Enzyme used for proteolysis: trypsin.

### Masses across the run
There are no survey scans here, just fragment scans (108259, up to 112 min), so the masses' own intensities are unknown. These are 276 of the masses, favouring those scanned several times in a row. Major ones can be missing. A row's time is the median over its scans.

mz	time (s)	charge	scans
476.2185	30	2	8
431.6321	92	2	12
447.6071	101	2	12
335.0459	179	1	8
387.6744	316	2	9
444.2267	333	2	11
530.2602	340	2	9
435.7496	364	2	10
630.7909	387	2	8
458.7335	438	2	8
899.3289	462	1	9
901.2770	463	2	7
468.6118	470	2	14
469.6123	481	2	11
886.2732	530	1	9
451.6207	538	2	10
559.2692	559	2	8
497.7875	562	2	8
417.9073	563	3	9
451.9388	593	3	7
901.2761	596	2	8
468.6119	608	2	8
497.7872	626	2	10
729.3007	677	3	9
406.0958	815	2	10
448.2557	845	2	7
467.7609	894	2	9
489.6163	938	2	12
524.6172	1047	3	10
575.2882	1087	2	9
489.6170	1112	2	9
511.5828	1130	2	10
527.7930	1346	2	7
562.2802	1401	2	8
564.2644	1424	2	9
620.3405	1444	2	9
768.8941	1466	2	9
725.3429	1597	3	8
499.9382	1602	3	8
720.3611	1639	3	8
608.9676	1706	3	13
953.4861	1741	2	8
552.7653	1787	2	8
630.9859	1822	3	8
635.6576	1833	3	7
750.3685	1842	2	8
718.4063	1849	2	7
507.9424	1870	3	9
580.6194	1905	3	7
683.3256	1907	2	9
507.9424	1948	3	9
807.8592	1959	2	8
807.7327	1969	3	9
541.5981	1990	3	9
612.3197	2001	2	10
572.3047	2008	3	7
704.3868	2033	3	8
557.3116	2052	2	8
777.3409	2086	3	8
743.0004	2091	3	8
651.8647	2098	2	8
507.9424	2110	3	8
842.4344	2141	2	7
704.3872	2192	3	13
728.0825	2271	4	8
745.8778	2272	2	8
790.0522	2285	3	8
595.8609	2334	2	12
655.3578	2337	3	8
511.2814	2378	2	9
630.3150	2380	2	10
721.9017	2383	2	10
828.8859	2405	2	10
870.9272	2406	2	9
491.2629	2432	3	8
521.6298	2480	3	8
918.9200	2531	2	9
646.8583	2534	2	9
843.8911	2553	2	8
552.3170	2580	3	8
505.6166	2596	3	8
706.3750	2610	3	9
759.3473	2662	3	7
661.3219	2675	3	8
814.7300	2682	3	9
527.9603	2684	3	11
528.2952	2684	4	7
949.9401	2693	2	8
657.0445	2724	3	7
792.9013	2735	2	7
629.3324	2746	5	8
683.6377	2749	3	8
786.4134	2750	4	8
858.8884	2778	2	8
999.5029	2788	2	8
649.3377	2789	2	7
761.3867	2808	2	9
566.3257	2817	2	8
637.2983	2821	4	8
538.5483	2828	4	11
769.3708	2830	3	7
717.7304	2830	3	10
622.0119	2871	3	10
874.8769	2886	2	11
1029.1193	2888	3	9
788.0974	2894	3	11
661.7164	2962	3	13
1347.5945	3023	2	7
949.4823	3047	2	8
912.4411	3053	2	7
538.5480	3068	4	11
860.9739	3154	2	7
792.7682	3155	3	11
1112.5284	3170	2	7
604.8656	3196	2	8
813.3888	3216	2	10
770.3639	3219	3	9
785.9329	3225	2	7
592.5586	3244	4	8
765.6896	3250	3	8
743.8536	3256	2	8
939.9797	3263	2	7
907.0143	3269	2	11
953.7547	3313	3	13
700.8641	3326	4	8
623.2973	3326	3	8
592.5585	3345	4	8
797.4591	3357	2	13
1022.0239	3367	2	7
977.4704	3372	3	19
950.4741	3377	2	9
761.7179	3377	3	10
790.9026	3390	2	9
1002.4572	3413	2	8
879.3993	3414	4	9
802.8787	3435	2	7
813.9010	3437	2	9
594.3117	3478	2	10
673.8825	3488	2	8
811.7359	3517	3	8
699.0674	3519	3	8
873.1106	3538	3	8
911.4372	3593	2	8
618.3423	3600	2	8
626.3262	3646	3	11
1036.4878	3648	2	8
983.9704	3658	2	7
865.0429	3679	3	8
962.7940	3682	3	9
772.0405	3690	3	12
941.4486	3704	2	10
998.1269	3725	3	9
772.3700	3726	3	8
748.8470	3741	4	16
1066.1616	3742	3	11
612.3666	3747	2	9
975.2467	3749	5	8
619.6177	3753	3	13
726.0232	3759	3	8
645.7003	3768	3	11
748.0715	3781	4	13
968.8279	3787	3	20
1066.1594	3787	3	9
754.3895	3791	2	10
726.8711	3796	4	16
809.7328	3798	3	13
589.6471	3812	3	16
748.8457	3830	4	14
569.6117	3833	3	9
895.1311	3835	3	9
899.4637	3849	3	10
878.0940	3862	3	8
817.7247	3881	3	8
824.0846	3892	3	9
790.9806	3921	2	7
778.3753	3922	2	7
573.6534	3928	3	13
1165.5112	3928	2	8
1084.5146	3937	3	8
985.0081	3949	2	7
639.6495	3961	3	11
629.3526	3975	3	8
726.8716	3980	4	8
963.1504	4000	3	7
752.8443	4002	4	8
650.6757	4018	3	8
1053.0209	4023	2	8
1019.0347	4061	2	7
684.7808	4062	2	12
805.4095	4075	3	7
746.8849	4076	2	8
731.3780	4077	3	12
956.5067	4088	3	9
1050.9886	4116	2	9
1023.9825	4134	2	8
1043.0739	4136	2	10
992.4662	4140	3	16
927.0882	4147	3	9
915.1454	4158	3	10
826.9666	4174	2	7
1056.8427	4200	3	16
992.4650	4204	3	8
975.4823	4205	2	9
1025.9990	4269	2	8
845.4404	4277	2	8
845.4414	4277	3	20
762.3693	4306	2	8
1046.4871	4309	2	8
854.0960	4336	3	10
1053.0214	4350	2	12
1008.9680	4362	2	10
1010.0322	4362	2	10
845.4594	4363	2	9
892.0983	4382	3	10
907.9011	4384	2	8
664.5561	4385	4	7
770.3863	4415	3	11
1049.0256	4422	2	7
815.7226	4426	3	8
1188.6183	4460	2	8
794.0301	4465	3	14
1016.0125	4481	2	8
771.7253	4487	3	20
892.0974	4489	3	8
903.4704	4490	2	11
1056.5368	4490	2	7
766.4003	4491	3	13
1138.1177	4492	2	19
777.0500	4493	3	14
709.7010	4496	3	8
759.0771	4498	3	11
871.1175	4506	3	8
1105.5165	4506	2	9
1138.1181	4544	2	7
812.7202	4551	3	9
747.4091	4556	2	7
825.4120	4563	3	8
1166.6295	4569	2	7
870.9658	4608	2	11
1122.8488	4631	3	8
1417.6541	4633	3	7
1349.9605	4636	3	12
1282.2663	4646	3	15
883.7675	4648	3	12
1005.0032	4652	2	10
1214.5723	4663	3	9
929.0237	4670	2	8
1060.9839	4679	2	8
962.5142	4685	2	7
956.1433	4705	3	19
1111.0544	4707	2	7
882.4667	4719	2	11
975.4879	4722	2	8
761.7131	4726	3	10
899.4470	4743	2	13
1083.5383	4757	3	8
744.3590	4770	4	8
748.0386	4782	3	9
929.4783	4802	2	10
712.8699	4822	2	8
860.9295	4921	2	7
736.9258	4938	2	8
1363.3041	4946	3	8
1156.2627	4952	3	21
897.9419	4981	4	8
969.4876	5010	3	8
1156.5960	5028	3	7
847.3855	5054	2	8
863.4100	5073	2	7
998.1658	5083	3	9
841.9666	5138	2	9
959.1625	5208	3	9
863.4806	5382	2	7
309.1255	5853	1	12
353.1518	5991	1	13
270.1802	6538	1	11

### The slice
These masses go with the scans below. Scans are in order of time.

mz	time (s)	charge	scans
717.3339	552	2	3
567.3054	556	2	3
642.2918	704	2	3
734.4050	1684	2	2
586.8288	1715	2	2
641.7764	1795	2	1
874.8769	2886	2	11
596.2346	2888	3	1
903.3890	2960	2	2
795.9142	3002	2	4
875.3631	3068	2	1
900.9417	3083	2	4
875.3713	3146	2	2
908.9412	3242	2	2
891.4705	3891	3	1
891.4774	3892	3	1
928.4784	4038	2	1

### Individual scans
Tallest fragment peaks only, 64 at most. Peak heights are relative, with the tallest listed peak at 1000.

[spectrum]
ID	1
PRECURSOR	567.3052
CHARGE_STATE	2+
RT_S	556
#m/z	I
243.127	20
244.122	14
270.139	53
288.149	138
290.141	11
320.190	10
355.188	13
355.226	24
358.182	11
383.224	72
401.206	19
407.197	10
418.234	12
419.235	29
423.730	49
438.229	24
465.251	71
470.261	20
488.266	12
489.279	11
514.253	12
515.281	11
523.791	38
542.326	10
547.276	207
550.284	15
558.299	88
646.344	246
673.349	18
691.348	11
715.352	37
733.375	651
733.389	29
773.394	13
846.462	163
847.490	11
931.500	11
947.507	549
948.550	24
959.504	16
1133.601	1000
Matched peaks: 290.141 = y2; 418.234 = y3; 547.276 = y4; 646.344 = y5; 733.389 = y6; 846.462 = y7; 423.730 = y7(2+); 947.507 = y8; 523.791 = y9(2+); 288.149 = b3; 488.266 = b5; 959.504 = b9; 401.206 = y3-NH3; 715.352 = y6-H2O; 358.182 = y6-H2O(2+); 465.251 = y8-H2O(2+); 515.281 = y9-NH3(2+); 270.139 = b3-H2O; 383.224 = b4-H2O; 470.261 = b5-H2O; 931.500 = a9; 558.299 = prec-H2O(2+); 1133.601 = prec
Possible identities:
1. SVTLSVEKDR 0.99

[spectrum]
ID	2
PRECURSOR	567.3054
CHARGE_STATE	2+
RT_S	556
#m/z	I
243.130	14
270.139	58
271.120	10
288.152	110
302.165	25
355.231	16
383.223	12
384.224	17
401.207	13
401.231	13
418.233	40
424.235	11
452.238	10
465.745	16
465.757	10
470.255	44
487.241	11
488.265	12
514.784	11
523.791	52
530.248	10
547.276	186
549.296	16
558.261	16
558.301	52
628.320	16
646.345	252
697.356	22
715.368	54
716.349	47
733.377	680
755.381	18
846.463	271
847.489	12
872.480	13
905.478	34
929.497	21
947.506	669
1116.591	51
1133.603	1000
Same precursor as scan 1 and at about the same time. Recurring here: scan 1's b5, y3, y4, y5, y6, y7, y8 and y9(2+).
Matched peaks: 418.233 = y3; 547.276 = y4; 646.345 = y5; 733.377 = y6; 846.463 = y7; 947.506 = y8; 523.791 = y9(2+); 288.152 = b3; 401.231 = b4; 488.265 = b5; 401.207 = y3-NH3; 530.248 = y4-NH3; 715.368 = y6-H2O; 716.349 = y6-NH3; 929.497 = y8-H2O; 465.745 = y8-NH3(2+); 514.784 = y9-H2O(2+); 270.139 = b3-H2O; 383.223 = b4-H2O; 470.255 = b5-H2O; 558.301 = prec-H2O(2+); 1133.603 = prec; 302.165 = internal-TLS
Possible identities:
1. SVTLSVEKDR 0.99

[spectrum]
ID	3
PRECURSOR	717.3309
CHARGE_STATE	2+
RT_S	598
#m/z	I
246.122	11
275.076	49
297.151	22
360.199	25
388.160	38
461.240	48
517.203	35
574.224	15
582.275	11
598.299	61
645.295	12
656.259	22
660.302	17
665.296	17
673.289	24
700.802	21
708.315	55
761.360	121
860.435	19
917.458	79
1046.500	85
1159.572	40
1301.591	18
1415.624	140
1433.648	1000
Matched peaks: 360.199 = y3; 461.240 = y4; 598.299 = y5; 761.360 = y6; 860.435 = y7; 917.458 = y8; 1046.500 = y9; 1159.572 = y10; 660.302 = y11(2+); 275.076 = b2; 388.160 = b3; 517.203 = b4; 574.224 = b5; 673.289 = b6; 1301.591 = y11-H2O; 656.259 = b6-NH3; 645.295 = a6; 708.315 = prec-H2O(2+); 1433.648 = prec
Possible identities:
1. NC(cam)IEGVYHTGQR 0.99

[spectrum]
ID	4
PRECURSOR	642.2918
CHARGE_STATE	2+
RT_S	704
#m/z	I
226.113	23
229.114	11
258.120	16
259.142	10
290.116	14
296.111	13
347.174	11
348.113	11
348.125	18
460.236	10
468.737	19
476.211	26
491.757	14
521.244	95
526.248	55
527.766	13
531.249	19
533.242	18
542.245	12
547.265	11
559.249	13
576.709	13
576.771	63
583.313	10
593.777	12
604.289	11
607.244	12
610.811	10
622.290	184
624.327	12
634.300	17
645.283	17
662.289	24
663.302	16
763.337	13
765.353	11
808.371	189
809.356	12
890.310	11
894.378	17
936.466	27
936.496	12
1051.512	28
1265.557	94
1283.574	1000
Matched peaks: 521.244 = y4; 622.290 = y5; 808.371 = y6; 936.466 = y7; 468.737 = y7(2+); 526.248 = y8(2+); 576.771 = y9(2+); 348.125 = b3; 476.211 = b4; 662.289 = b5; 763.337 = b6; 894.378 = b7; 604.289 = y5-H2O; 634.300 = a5; 1283.574 = prec; 531.249 = internal-TDKW; 547.265 = internal-KWTM
Possible identities:
1. MTDKWTMQSR 0.99

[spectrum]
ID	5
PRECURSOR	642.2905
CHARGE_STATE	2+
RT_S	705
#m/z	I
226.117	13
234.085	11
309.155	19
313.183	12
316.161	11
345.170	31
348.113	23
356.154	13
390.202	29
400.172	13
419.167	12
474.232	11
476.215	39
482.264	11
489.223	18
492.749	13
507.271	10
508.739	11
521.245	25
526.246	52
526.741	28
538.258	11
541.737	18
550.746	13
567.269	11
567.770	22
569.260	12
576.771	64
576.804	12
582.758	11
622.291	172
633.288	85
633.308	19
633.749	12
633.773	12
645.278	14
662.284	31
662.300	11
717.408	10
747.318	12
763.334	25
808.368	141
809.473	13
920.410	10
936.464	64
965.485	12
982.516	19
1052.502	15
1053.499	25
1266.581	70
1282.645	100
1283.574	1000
The same precursor as scan 4 and at about the same time. Shared peaks include that scan's b5, b6, y4, y5, y6, y7, y8(2+) and y9(2+).
Matched peaks: 390.202 = y3; 521.245 = y4; 622.291 = y5; 808.368 = y6; 936.464 = y7; 526.246 = y8(2+); 576.771 = y9(2+); 348.113 = b3; 476.215 = b4; 662.300 = b5; 763.334 = b6; 567.770 = y9-H2O(2+); 633.288 = prec-H2O(2+); 633.773 = prec-NH3(2+); 1283.574 = prec; 345.170 = internal-TDK; 419.167 = internal-WTM
Possible identities:
1. MTDKWTMQSR 0.99

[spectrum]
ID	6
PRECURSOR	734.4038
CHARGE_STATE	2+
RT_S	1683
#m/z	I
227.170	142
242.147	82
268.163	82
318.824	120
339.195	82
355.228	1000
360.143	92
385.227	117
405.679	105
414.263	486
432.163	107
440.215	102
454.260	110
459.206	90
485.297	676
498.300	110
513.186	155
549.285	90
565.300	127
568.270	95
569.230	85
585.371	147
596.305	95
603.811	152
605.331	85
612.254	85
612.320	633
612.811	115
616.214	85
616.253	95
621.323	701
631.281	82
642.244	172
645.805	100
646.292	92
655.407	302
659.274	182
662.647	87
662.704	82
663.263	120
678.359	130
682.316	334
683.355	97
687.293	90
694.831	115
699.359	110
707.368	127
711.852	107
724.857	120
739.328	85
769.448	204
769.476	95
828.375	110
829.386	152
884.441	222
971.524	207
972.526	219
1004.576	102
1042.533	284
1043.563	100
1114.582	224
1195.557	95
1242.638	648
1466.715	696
Matched peaks: 414.263 = y4; 485.297 = y5; 655.407 = y7; 769.448 = y8; 385.227 = y8(2+); 971.524 = y10; 1042.533 = y11; 621.323 = y13(2+); 227.170 = b2; 355.228 = b3; 699.359 = b7; 884.441 = b9; 612.320 = y13-H2O(2+); 612.811 = y13-NH3(2+); 242.147 = internal-AVA; 268.163 = internal-VAP; 972.526 = y10+i
Possible identities:
1. LIQAADSNAVAPAVK 0.99

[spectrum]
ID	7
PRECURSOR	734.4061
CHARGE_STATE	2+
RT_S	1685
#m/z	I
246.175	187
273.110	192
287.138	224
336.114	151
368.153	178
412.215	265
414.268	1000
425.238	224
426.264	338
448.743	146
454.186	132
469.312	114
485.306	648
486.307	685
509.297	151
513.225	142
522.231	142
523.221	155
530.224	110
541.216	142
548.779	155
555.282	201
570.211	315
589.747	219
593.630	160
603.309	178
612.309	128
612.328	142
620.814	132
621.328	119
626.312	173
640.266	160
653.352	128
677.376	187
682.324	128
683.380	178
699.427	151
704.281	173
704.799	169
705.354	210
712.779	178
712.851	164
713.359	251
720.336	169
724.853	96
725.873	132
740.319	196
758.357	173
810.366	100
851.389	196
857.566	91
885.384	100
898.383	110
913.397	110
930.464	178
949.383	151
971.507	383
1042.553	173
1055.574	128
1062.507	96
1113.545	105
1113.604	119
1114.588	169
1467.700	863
The same precursor as scan 6 and at about the same time. The peaks in common include scan 6's y4, y5, y10, y11 and y13(2+).
Matched peaks: 414.268 = y4; 485.306 = y5; 971.507 = y10; 1042.553 = y11; 1113.604 = y12; 621.328 = y13(2+); 426.264 = b4; 612.328 = b6; 548.779 = y12-NH3(2+); 682.324 = b7-NH3
Possible identities:
1. LIQAADSNAVAPAVK 0.99

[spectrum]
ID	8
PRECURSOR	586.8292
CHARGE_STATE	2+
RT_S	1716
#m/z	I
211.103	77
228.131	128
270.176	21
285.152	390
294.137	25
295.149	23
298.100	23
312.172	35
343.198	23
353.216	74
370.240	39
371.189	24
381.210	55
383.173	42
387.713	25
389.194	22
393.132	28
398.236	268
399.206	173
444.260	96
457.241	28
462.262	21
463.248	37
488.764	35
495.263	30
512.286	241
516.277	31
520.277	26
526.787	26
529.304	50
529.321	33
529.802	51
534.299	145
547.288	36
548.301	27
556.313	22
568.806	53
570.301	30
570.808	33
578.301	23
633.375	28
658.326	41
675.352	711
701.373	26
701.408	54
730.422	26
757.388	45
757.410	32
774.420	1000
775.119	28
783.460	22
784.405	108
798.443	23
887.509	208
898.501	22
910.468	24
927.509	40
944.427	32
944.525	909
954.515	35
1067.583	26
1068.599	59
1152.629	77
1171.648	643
Matched peaks: 312.172 = y2; 399.206 = y3; 512.286 = y4; 675.352 = y5; 774.420 = y6; 387.713 = y6(2+); 887.509 = y7; 444.260 = y7(2+); 944.525 = y8; 529.304 = y9(2+); 228.131 = b2; 285.152 = b3; 398.236 = b4; 295.149 = y2-NH3; 495.263 = y4-NH3; 658.326 = y5-NH3; 757.410 = y6-NH3; 927.509 = y8-NH3; 211.103 = b2-NH3; 381.210 = b4-NH3; 370.240 = a4; 1171.648 = prec; 270.176 = internal-GIV; 463.248 = internal-VYIS; 529.802 = y9(2+)+i
Possible identities:
1. NLGIVYISHR isolated at M+1 0.99

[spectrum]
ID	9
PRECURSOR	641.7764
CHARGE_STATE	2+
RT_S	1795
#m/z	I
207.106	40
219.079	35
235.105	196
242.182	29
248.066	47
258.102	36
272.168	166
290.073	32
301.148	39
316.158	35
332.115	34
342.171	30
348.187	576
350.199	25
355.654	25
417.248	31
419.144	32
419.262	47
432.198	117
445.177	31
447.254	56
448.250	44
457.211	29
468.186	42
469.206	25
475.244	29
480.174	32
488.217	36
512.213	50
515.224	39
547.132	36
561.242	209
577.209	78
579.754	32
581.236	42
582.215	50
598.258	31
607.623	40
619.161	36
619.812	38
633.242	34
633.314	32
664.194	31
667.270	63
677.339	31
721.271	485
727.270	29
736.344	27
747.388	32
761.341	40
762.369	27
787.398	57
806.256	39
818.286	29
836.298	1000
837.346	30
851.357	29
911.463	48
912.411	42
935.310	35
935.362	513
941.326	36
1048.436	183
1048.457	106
Matched peaks: 272.168 = y2; 432.198 = y3; 561.242 = y4; 721.271 = y5; 836.298 = y6; 935.362 = y7; 468.186 = y7(2+); 1048.457 = y8; 598.258 = y9(2+); 235.105 = b2; 348.187 = b3; 447.254 = b4; 851.357 = b7; 818.286 = y6-H2O; 419.262 = a4
Possible identities:
1. SFLVDC(cam)EC(cam)PR 0.99

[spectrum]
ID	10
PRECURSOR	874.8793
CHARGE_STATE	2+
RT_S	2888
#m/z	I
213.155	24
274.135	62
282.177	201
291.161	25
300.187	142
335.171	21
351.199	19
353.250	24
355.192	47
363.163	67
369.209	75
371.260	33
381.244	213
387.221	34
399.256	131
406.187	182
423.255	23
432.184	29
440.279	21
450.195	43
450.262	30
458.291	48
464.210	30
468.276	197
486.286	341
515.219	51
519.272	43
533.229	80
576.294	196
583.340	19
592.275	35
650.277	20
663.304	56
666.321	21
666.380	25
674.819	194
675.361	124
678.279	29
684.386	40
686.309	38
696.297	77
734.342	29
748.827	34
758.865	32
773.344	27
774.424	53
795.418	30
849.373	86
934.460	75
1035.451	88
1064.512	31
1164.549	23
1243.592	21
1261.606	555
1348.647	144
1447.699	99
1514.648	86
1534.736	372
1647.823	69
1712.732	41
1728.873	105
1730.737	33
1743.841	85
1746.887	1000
Matched peaks: 335.171 = y3; 464.210 = y4; 592.275 = y5; 663.304 = y6; 734.342 = y7; 849.373 = y8; 1035.451 = y9; 650.277 = y11(2+); 1514.648 = y13; 363.163 = b3; 450.195 = b4; 748.827 = y13-H2O(2+); 432.184 = b4-H2O; 533.229 = b5-H2O; 696.297 = b6-H2O
Possible identities:
1. SFQSTYWDAAQEGMK 0.90

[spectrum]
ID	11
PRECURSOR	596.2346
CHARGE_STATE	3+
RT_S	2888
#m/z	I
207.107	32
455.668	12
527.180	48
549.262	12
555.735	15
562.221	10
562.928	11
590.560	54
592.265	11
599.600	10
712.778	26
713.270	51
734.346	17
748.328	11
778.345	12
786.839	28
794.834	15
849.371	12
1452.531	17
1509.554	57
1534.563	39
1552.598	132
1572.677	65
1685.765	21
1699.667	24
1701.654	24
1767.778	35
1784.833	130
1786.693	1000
Matched peaks: 734.346 = y7; 712.778 = y12(2+); 1552.598 = y13; 1699.667 = y14; 1452.531 = b12; 1509.554 = b13; 590.560 = prec-NH3(3+); 1786.693 = prec
Possible identities:
1. SFQSTYWDAAQEGMK, carrying a calcium ion in place of two protons (+37.947 Da) at an undetermined site 0.90

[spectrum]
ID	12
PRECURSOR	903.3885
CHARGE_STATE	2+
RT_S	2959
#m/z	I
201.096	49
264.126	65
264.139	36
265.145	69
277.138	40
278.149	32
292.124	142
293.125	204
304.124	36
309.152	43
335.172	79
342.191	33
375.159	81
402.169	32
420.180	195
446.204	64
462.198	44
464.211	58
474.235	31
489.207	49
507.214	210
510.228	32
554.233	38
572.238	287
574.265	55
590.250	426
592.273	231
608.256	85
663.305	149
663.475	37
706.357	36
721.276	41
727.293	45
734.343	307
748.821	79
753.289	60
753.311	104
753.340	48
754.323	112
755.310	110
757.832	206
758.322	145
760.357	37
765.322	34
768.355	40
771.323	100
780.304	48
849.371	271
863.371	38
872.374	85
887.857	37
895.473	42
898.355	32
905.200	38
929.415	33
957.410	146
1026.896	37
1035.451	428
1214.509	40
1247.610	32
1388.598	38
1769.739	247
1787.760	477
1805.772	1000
Relative to scan 10, this peptide measures about 57.02 Da heavier. Recurring here: scan 10's y3, y4, y5, y6, y7, y8 and y9. Moved by the same mass: scan 10's b3 to 420.180, b4 to 507.214.
Matched peaks: 278.149 = y2; 335.172 = y3; 464.211 = y4; 592.273 = y5; 663.305 = y6; 734.343 = y7; 849.371 = y8; 1035.451 = y9; 757.832 = y13(2+); 292.124 = b2; 420.180 = b3; 507.214 = b4; 608.256 = b5; 771.323 = b6; 957.410 = b7; 1214.509 = b10; 446.204 = y4-H2O; 574.265 = y5-H2O; 748.821 = y13-H2O(2+); 402.169 = b3-H2O; 489.207 = b4-H2O; 590.250 = b5-H2O; 753.311 = b6-H2O; 264.139 = a2; 1805.772 = prec
Possible identities:
1. (cam)-SFQSTYWDAAQEGMK 0.75
2. other 0.25

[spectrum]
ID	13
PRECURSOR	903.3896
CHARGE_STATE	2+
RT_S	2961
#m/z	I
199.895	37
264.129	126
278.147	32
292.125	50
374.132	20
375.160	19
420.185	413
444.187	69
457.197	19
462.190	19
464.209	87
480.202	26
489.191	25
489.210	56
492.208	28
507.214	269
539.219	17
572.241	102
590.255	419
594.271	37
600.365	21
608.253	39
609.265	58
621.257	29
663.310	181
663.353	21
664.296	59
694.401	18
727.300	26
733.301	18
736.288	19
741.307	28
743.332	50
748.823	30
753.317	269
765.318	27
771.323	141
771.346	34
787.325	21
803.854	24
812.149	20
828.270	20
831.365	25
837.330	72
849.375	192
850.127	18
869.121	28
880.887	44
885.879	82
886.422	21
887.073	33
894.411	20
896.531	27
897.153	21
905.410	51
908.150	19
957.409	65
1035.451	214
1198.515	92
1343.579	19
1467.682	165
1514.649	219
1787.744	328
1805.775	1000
Against scan 10, this peptide measures about 57.02 Da heavier. The peaks in common include that scan's y4, y6, y8, y9 and y13. Shifted by that mass: scan 10's b3 to 420.185, b4 to 507.214.
Matched peaks: 278.147 = y2; 464.209 = y4; 663.310 = y6; 849.375 = y8; 1035.451 = y9; 1198.515 = y10; 1514.649 = y13; 831.365 = y14(2+); 292.125 = b2; 420.185 = b3; 507.214 = b4; 608.253 = b5; 771.323 = b6; 957.409 = b7; 748.823 = y13-H2O(2+); 489.210 = b4-H2O; 590.255 = b5-H2O; 753.317 = b6-H2O; 264.129 = a2; 743.332 = a6; 1805.775 = prec; 444.187 = internal-WDAA
Possible identities:
1. (cam)-SFQSTYWDAAQEGMK 0.75
2. other 0.25

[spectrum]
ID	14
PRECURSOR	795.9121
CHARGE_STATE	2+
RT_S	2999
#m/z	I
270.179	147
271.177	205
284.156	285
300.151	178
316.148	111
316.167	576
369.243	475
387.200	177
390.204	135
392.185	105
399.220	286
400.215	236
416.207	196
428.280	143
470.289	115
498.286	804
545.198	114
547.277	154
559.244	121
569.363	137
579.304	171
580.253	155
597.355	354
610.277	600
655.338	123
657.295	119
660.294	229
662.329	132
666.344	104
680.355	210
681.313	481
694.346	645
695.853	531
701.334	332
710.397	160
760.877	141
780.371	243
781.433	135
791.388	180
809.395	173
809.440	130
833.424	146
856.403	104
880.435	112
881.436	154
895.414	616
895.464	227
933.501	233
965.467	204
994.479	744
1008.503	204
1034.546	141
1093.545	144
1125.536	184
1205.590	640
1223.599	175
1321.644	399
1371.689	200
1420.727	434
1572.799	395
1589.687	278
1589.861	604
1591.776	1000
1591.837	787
Matched peaks: 579.304 = y5; 680.355 = y6; 809.395 = y7; 880.435 = y8; 994.479 = y9; 1093.545 = y10; 547.277 = y10(2+); 1321.644 = y12; 1420.727 = y13; 270.179 = b3; 369.243 = b4; 498.286 = b5; 597.355 = b6; 791.388 = y7-H2O; 569.363 = a6
Possible identities:
1. AVVVEVNAETDFVAK 0.99

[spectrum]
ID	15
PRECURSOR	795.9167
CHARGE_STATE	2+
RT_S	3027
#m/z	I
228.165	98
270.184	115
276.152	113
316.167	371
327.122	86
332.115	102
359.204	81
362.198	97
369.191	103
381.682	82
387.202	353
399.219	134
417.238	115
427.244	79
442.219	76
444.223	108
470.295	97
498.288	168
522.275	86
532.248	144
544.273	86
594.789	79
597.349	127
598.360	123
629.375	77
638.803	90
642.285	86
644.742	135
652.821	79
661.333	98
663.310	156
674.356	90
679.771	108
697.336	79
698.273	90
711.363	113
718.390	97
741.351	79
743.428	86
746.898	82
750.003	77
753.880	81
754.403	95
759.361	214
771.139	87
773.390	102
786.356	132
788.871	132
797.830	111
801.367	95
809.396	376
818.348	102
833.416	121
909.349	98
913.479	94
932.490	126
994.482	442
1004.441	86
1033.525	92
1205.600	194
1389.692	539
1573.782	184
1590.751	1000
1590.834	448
The same precursor as scan 14 and at about the same time. Recurring here: that scan's b3, b5, y7 and y9.
Matched peaks: 809.396 = y7; 994.482 = y9; 661.333 = y12(2+); 270.184 = b3; 498.288 = b5; 652.821 = y12-NH3(2+); 470.295 = a5; 1590.834 = prec
Possible identities:
1. AVVVEVNAETDFVAK 0.90

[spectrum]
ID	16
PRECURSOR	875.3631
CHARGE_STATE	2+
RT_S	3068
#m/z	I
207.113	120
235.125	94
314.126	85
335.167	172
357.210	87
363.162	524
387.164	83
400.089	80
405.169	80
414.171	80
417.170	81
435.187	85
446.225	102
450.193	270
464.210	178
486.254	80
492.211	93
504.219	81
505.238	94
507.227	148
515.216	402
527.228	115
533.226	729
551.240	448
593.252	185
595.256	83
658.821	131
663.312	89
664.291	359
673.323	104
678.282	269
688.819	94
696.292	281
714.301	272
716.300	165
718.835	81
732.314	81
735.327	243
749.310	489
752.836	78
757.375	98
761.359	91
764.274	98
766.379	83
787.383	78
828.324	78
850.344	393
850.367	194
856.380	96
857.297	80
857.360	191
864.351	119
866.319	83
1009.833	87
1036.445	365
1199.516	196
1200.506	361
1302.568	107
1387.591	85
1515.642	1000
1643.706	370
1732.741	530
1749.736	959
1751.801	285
Relative to scan 10, the neutral mass is about 0.97 Da heavier. Recurring here: that scan's b3, b4 and y4. Shifted by that mass: scan 10's y5 to 593.252, y7 to 735.327, y13 to 1515.642.
Matched peaks: 464.210 = y4; 593.252 = y5; 664.291 = y6; 735.327 = y7; 850.367 = y8; 1036.445 = y9; 1199.516 = y10; 1387.591 = y12; 1515.642 = y13; 363.162 = b3; 450.193 = b4; 551.240 = b5; 714.301 = b6; 417.170 = y8-NH3(2+); 749.310 = y13-H2O(2+); 533.226 = b5-H2O; 696.292 = b6-H2O; 207.113 = a2; 335.167 = a3; 1749.736 = prec
Possible identities:
1. SFQSTYWDAAQ(deam)EGMK 0.99

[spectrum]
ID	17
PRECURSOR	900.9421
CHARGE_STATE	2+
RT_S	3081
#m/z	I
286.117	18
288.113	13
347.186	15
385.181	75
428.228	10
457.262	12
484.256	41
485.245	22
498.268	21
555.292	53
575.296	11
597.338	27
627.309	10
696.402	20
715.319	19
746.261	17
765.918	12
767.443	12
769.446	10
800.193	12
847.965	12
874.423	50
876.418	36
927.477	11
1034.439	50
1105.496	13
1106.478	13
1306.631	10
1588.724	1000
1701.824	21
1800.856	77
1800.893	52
Matched peaks: 347.186 = y3; 575.296 = y5; 874.423 = y8; 1034.439 = y9; 1105.496 = y10; 1588.724 = y15; 1701.824 = y16; 498.268 = b5; 597.338 = b6; 696.402 = b7; 767.443 = b8; 927.477 = b9; 286.117 = internal-PGM; 484.256 = internal-PGMVV; 555.292 = internal-PGMVVA
Possible identities:
1. VIPGMVVAC(cam)PSDDIEAK 0.99

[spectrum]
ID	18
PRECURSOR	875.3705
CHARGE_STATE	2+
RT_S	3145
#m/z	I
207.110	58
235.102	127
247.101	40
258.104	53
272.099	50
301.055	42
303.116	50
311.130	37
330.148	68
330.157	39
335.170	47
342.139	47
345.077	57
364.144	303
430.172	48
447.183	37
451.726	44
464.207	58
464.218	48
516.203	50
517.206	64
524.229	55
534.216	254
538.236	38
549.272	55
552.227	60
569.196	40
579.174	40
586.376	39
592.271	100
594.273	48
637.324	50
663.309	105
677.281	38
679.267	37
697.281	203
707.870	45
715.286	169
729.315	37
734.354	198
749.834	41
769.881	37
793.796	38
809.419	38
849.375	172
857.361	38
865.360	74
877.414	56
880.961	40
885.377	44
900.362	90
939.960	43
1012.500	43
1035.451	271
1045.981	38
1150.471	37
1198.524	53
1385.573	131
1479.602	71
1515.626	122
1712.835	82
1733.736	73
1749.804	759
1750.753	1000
Against scan 10, the neutral mass is about 0.98 Da heavier. Shared peaks include scan 10's y3, y4, y5, y6, y7, y8 and y9. Shifted by that mass: that scan's b3 to 364.144, y13 to 1515.626.
Matched peaks: 335.170 = y3; 464.218 = y4; 592.271 = y5; 663.309 = y6; 734.354 = y7; 849.375 = y8; 1035.451 = y9; 1198.524 = y10; 1515.626 = y13; 364.144 = b3; 552.227 = b5; 715.286 = b6; 447.183 = y4-NH3; 534.216 = b5-H2O; 697.281 = b6-H2O; 207.110 = a2; 524.229 = a5
Possible identities:
1. SFQ(deam)STYWDAAQEGMK 0.99

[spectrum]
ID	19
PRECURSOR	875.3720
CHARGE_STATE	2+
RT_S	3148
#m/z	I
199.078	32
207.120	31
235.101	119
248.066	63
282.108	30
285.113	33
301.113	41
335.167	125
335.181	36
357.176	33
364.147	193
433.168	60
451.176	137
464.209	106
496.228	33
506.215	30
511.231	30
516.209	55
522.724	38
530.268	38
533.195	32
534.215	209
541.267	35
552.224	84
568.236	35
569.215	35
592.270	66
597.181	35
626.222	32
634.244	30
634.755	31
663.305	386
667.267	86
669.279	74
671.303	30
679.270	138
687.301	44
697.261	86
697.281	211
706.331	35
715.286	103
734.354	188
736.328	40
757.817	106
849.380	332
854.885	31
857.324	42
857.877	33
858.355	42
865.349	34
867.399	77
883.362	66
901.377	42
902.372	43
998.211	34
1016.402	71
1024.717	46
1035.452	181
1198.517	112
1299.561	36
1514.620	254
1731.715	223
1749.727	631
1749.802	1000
Same precursor as scan 18 and at about the same time. Recurring here: that scan's b6, y4, y5, y6, y7, y8, y9 and y10.
Matched peaks: 335.181 = y3; 464.209 = y4; 592.270 = y5; 663.305 = y6; 734.354 = y7; 849.380 = y8; 1035.452 = y9; 1198.517 = y10; 1299.561 = y11; 364.147 = b3; 451.176 = b4; 552.224 = b5; 715.286 = b6; 901.377 = b7; 1016.402 = b8; 433.168 = b4-H2O; 534.215 = b5-H2O; 697.281 = b6-H2O; 883.362 = b7-H2O; 1749.727 = prec; 902.372 = b7+i
Possible identities:
1. SFQ(deam)STYWDAAQEGMK 0.98

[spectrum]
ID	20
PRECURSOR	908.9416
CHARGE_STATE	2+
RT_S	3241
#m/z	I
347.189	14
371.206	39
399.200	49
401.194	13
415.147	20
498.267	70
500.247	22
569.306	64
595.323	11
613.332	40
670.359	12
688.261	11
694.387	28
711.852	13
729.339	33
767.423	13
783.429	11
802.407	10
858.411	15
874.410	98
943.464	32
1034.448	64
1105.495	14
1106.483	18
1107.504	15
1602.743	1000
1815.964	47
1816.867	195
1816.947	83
Relative to scan 17, this peptide measures about 16.00 Da heavier. Shared peaks include that scan's y3, y8 and y9. Moved by the same mass: scan 17's b6 to 613.332, b8 to 783.429, b9 to 943.464.
Matched peaks: 347.189 = y3; 874.410 = y8; 1034.448 = y9; 613.332 = b6; 783.429 = b8; 943.464 = b9; 595.323 = b6-H2O; 694.387 = b7-H2O; 1816.867 = prec
Possible identities:
1. VIPGM(ox)VVAC(cam)PSDDIEAK 0.90

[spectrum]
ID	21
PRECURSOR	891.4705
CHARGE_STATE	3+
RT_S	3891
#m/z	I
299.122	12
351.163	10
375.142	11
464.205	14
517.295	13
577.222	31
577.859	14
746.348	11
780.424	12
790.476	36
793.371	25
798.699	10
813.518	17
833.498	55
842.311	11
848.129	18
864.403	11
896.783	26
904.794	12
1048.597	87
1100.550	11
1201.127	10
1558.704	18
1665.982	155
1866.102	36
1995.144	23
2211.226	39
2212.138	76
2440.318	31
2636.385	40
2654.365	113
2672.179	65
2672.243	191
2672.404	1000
Matched peaks: 813.518 = y8; 1665.982 = y16; 833.498 = y16(2+); 1866.102 = y18; 1995.144 = y19; 1048.597 = y20(2+); 2211.226 = y21; 2440.318 = y23; 577.222 = b5; 2672.404 = prec
Possible identities:
1. MTTQDTESISPQSLINIKPVTAAVK 0.90

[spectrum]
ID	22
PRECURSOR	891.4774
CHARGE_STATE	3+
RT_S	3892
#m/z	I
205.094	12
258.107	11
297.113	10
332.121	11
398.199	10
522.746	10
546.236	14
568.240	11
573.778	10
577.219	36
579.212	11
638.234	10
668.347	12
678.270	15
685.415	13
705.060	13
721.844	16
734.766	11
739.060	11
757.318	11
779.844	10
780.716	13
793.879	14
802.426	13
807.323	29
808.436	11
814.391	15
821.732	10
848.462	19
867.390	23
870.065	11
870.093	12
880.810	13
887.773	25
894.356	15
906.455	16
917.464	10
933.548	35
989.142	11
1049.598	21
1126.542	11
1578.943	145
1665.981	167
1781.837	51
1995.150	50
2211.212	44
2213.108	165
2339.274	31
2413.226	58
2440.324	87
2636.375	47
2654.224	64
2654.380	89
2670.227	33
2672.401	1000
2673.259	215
Same precursor as scan 21 and at about the same time. The peaks in common include that scan's b5, y16, y19, y21 and y23.
Matched peaks: 685.415 = y7; 1578.943 = y15; 1665.981 = y16; 933.548 = y18(2+); 1995.150 = y19; 2211.212 = y21; 2339.274 = y22; 2440.324 = y23; 577.219 = b5; 678.270 = b6; 807.323 = b7; 894.356 = b8; 2672.401 = prec
Possible identities:
1. MTTQDTESISPQSLINIKPVTAAVK 0.90

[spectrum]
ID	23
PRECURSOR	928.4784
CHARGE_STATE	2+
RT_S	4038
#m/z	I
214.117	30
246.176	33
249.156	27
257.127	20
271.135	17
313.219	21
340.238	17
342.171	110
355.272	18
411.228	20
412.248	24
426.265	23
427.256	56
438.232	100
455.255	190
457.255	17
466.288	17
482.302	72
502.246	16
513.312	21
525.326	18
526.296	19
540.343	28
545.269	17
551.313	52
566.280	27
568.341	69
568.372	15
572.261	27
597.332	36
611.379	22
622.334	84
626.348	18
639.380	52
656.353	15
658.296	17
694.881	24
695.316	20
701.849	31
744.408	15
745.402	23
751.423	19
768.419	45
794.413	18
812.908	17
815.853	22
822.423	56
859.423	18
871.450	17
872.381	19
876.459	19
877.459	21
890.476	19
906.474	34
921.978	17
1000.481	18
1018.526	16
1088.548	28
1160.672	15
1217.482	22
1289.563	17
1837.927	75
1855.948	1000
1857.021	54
Matched peaks: 246.176 = y2; 482.302 = y4; 597.332 = y5; 744.408 = y6; 859.423 = y7; 1088.548 = y10; 871.450 = y17(2+); 214.117 = b2; 271.135 = b3; 342.171 = b4; 455.255 = b5; 568.341 = b6; 639.380 = b7; 768.419 = b8; 1000.481 = y9-NH3; 812.908 = y16-H2O(2+); 438.232 = b5-NH3; 551.313 = b6-NH3; 822.423 = b9-NH3; 540.343 = a6; 611.379 = a7; 1855.948 = prec
Possible identities:
1. NVGAILAEAGTDFDHVVK 0.99

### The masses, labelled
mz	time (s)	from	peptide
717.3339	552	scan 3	NC(cam)IEGVYHTGQR
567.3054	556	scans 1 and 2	SVTLSVEKDR
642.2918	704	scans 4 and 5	MTDKWTMQSR
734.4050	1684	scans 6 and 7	LIQAADSNAVAPAVK
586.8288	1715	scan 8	NLGIVYISHR isolated at M+1
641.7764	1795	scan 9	SFLVDC(cam)EC(cam)PR
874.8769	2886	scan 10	SFQSTYWDAAQEGMK
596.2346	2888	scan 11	SFQSTYWDAAQEGMK with a calcium ion in place of two protons (+37.947 Da); the site is not settled
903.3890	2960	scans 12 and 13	(cam)-SFQSTYWDAAQEGMK (uncertain)
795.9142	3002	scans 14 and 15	AVVVEVNAETDFVAK
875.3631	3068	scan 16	SFQSTYWDAAQ(deam)EGMK
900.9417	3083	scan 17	VIPGMVVAC(cam)PSDDIEAK
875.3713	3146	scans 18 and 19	SFQ(deam)STYWDAAQEGMK
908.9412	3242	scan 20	VIPGM(ox)VVAC(cam)PSDDIEAK
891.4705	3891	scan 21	MTTQDTESISPQSLINIKPVTAAVK
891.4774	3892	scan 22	MTTQDTESISPQSLINIKPVTAAVK
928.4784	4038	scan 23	NVGAILAEAGTDFDHVVK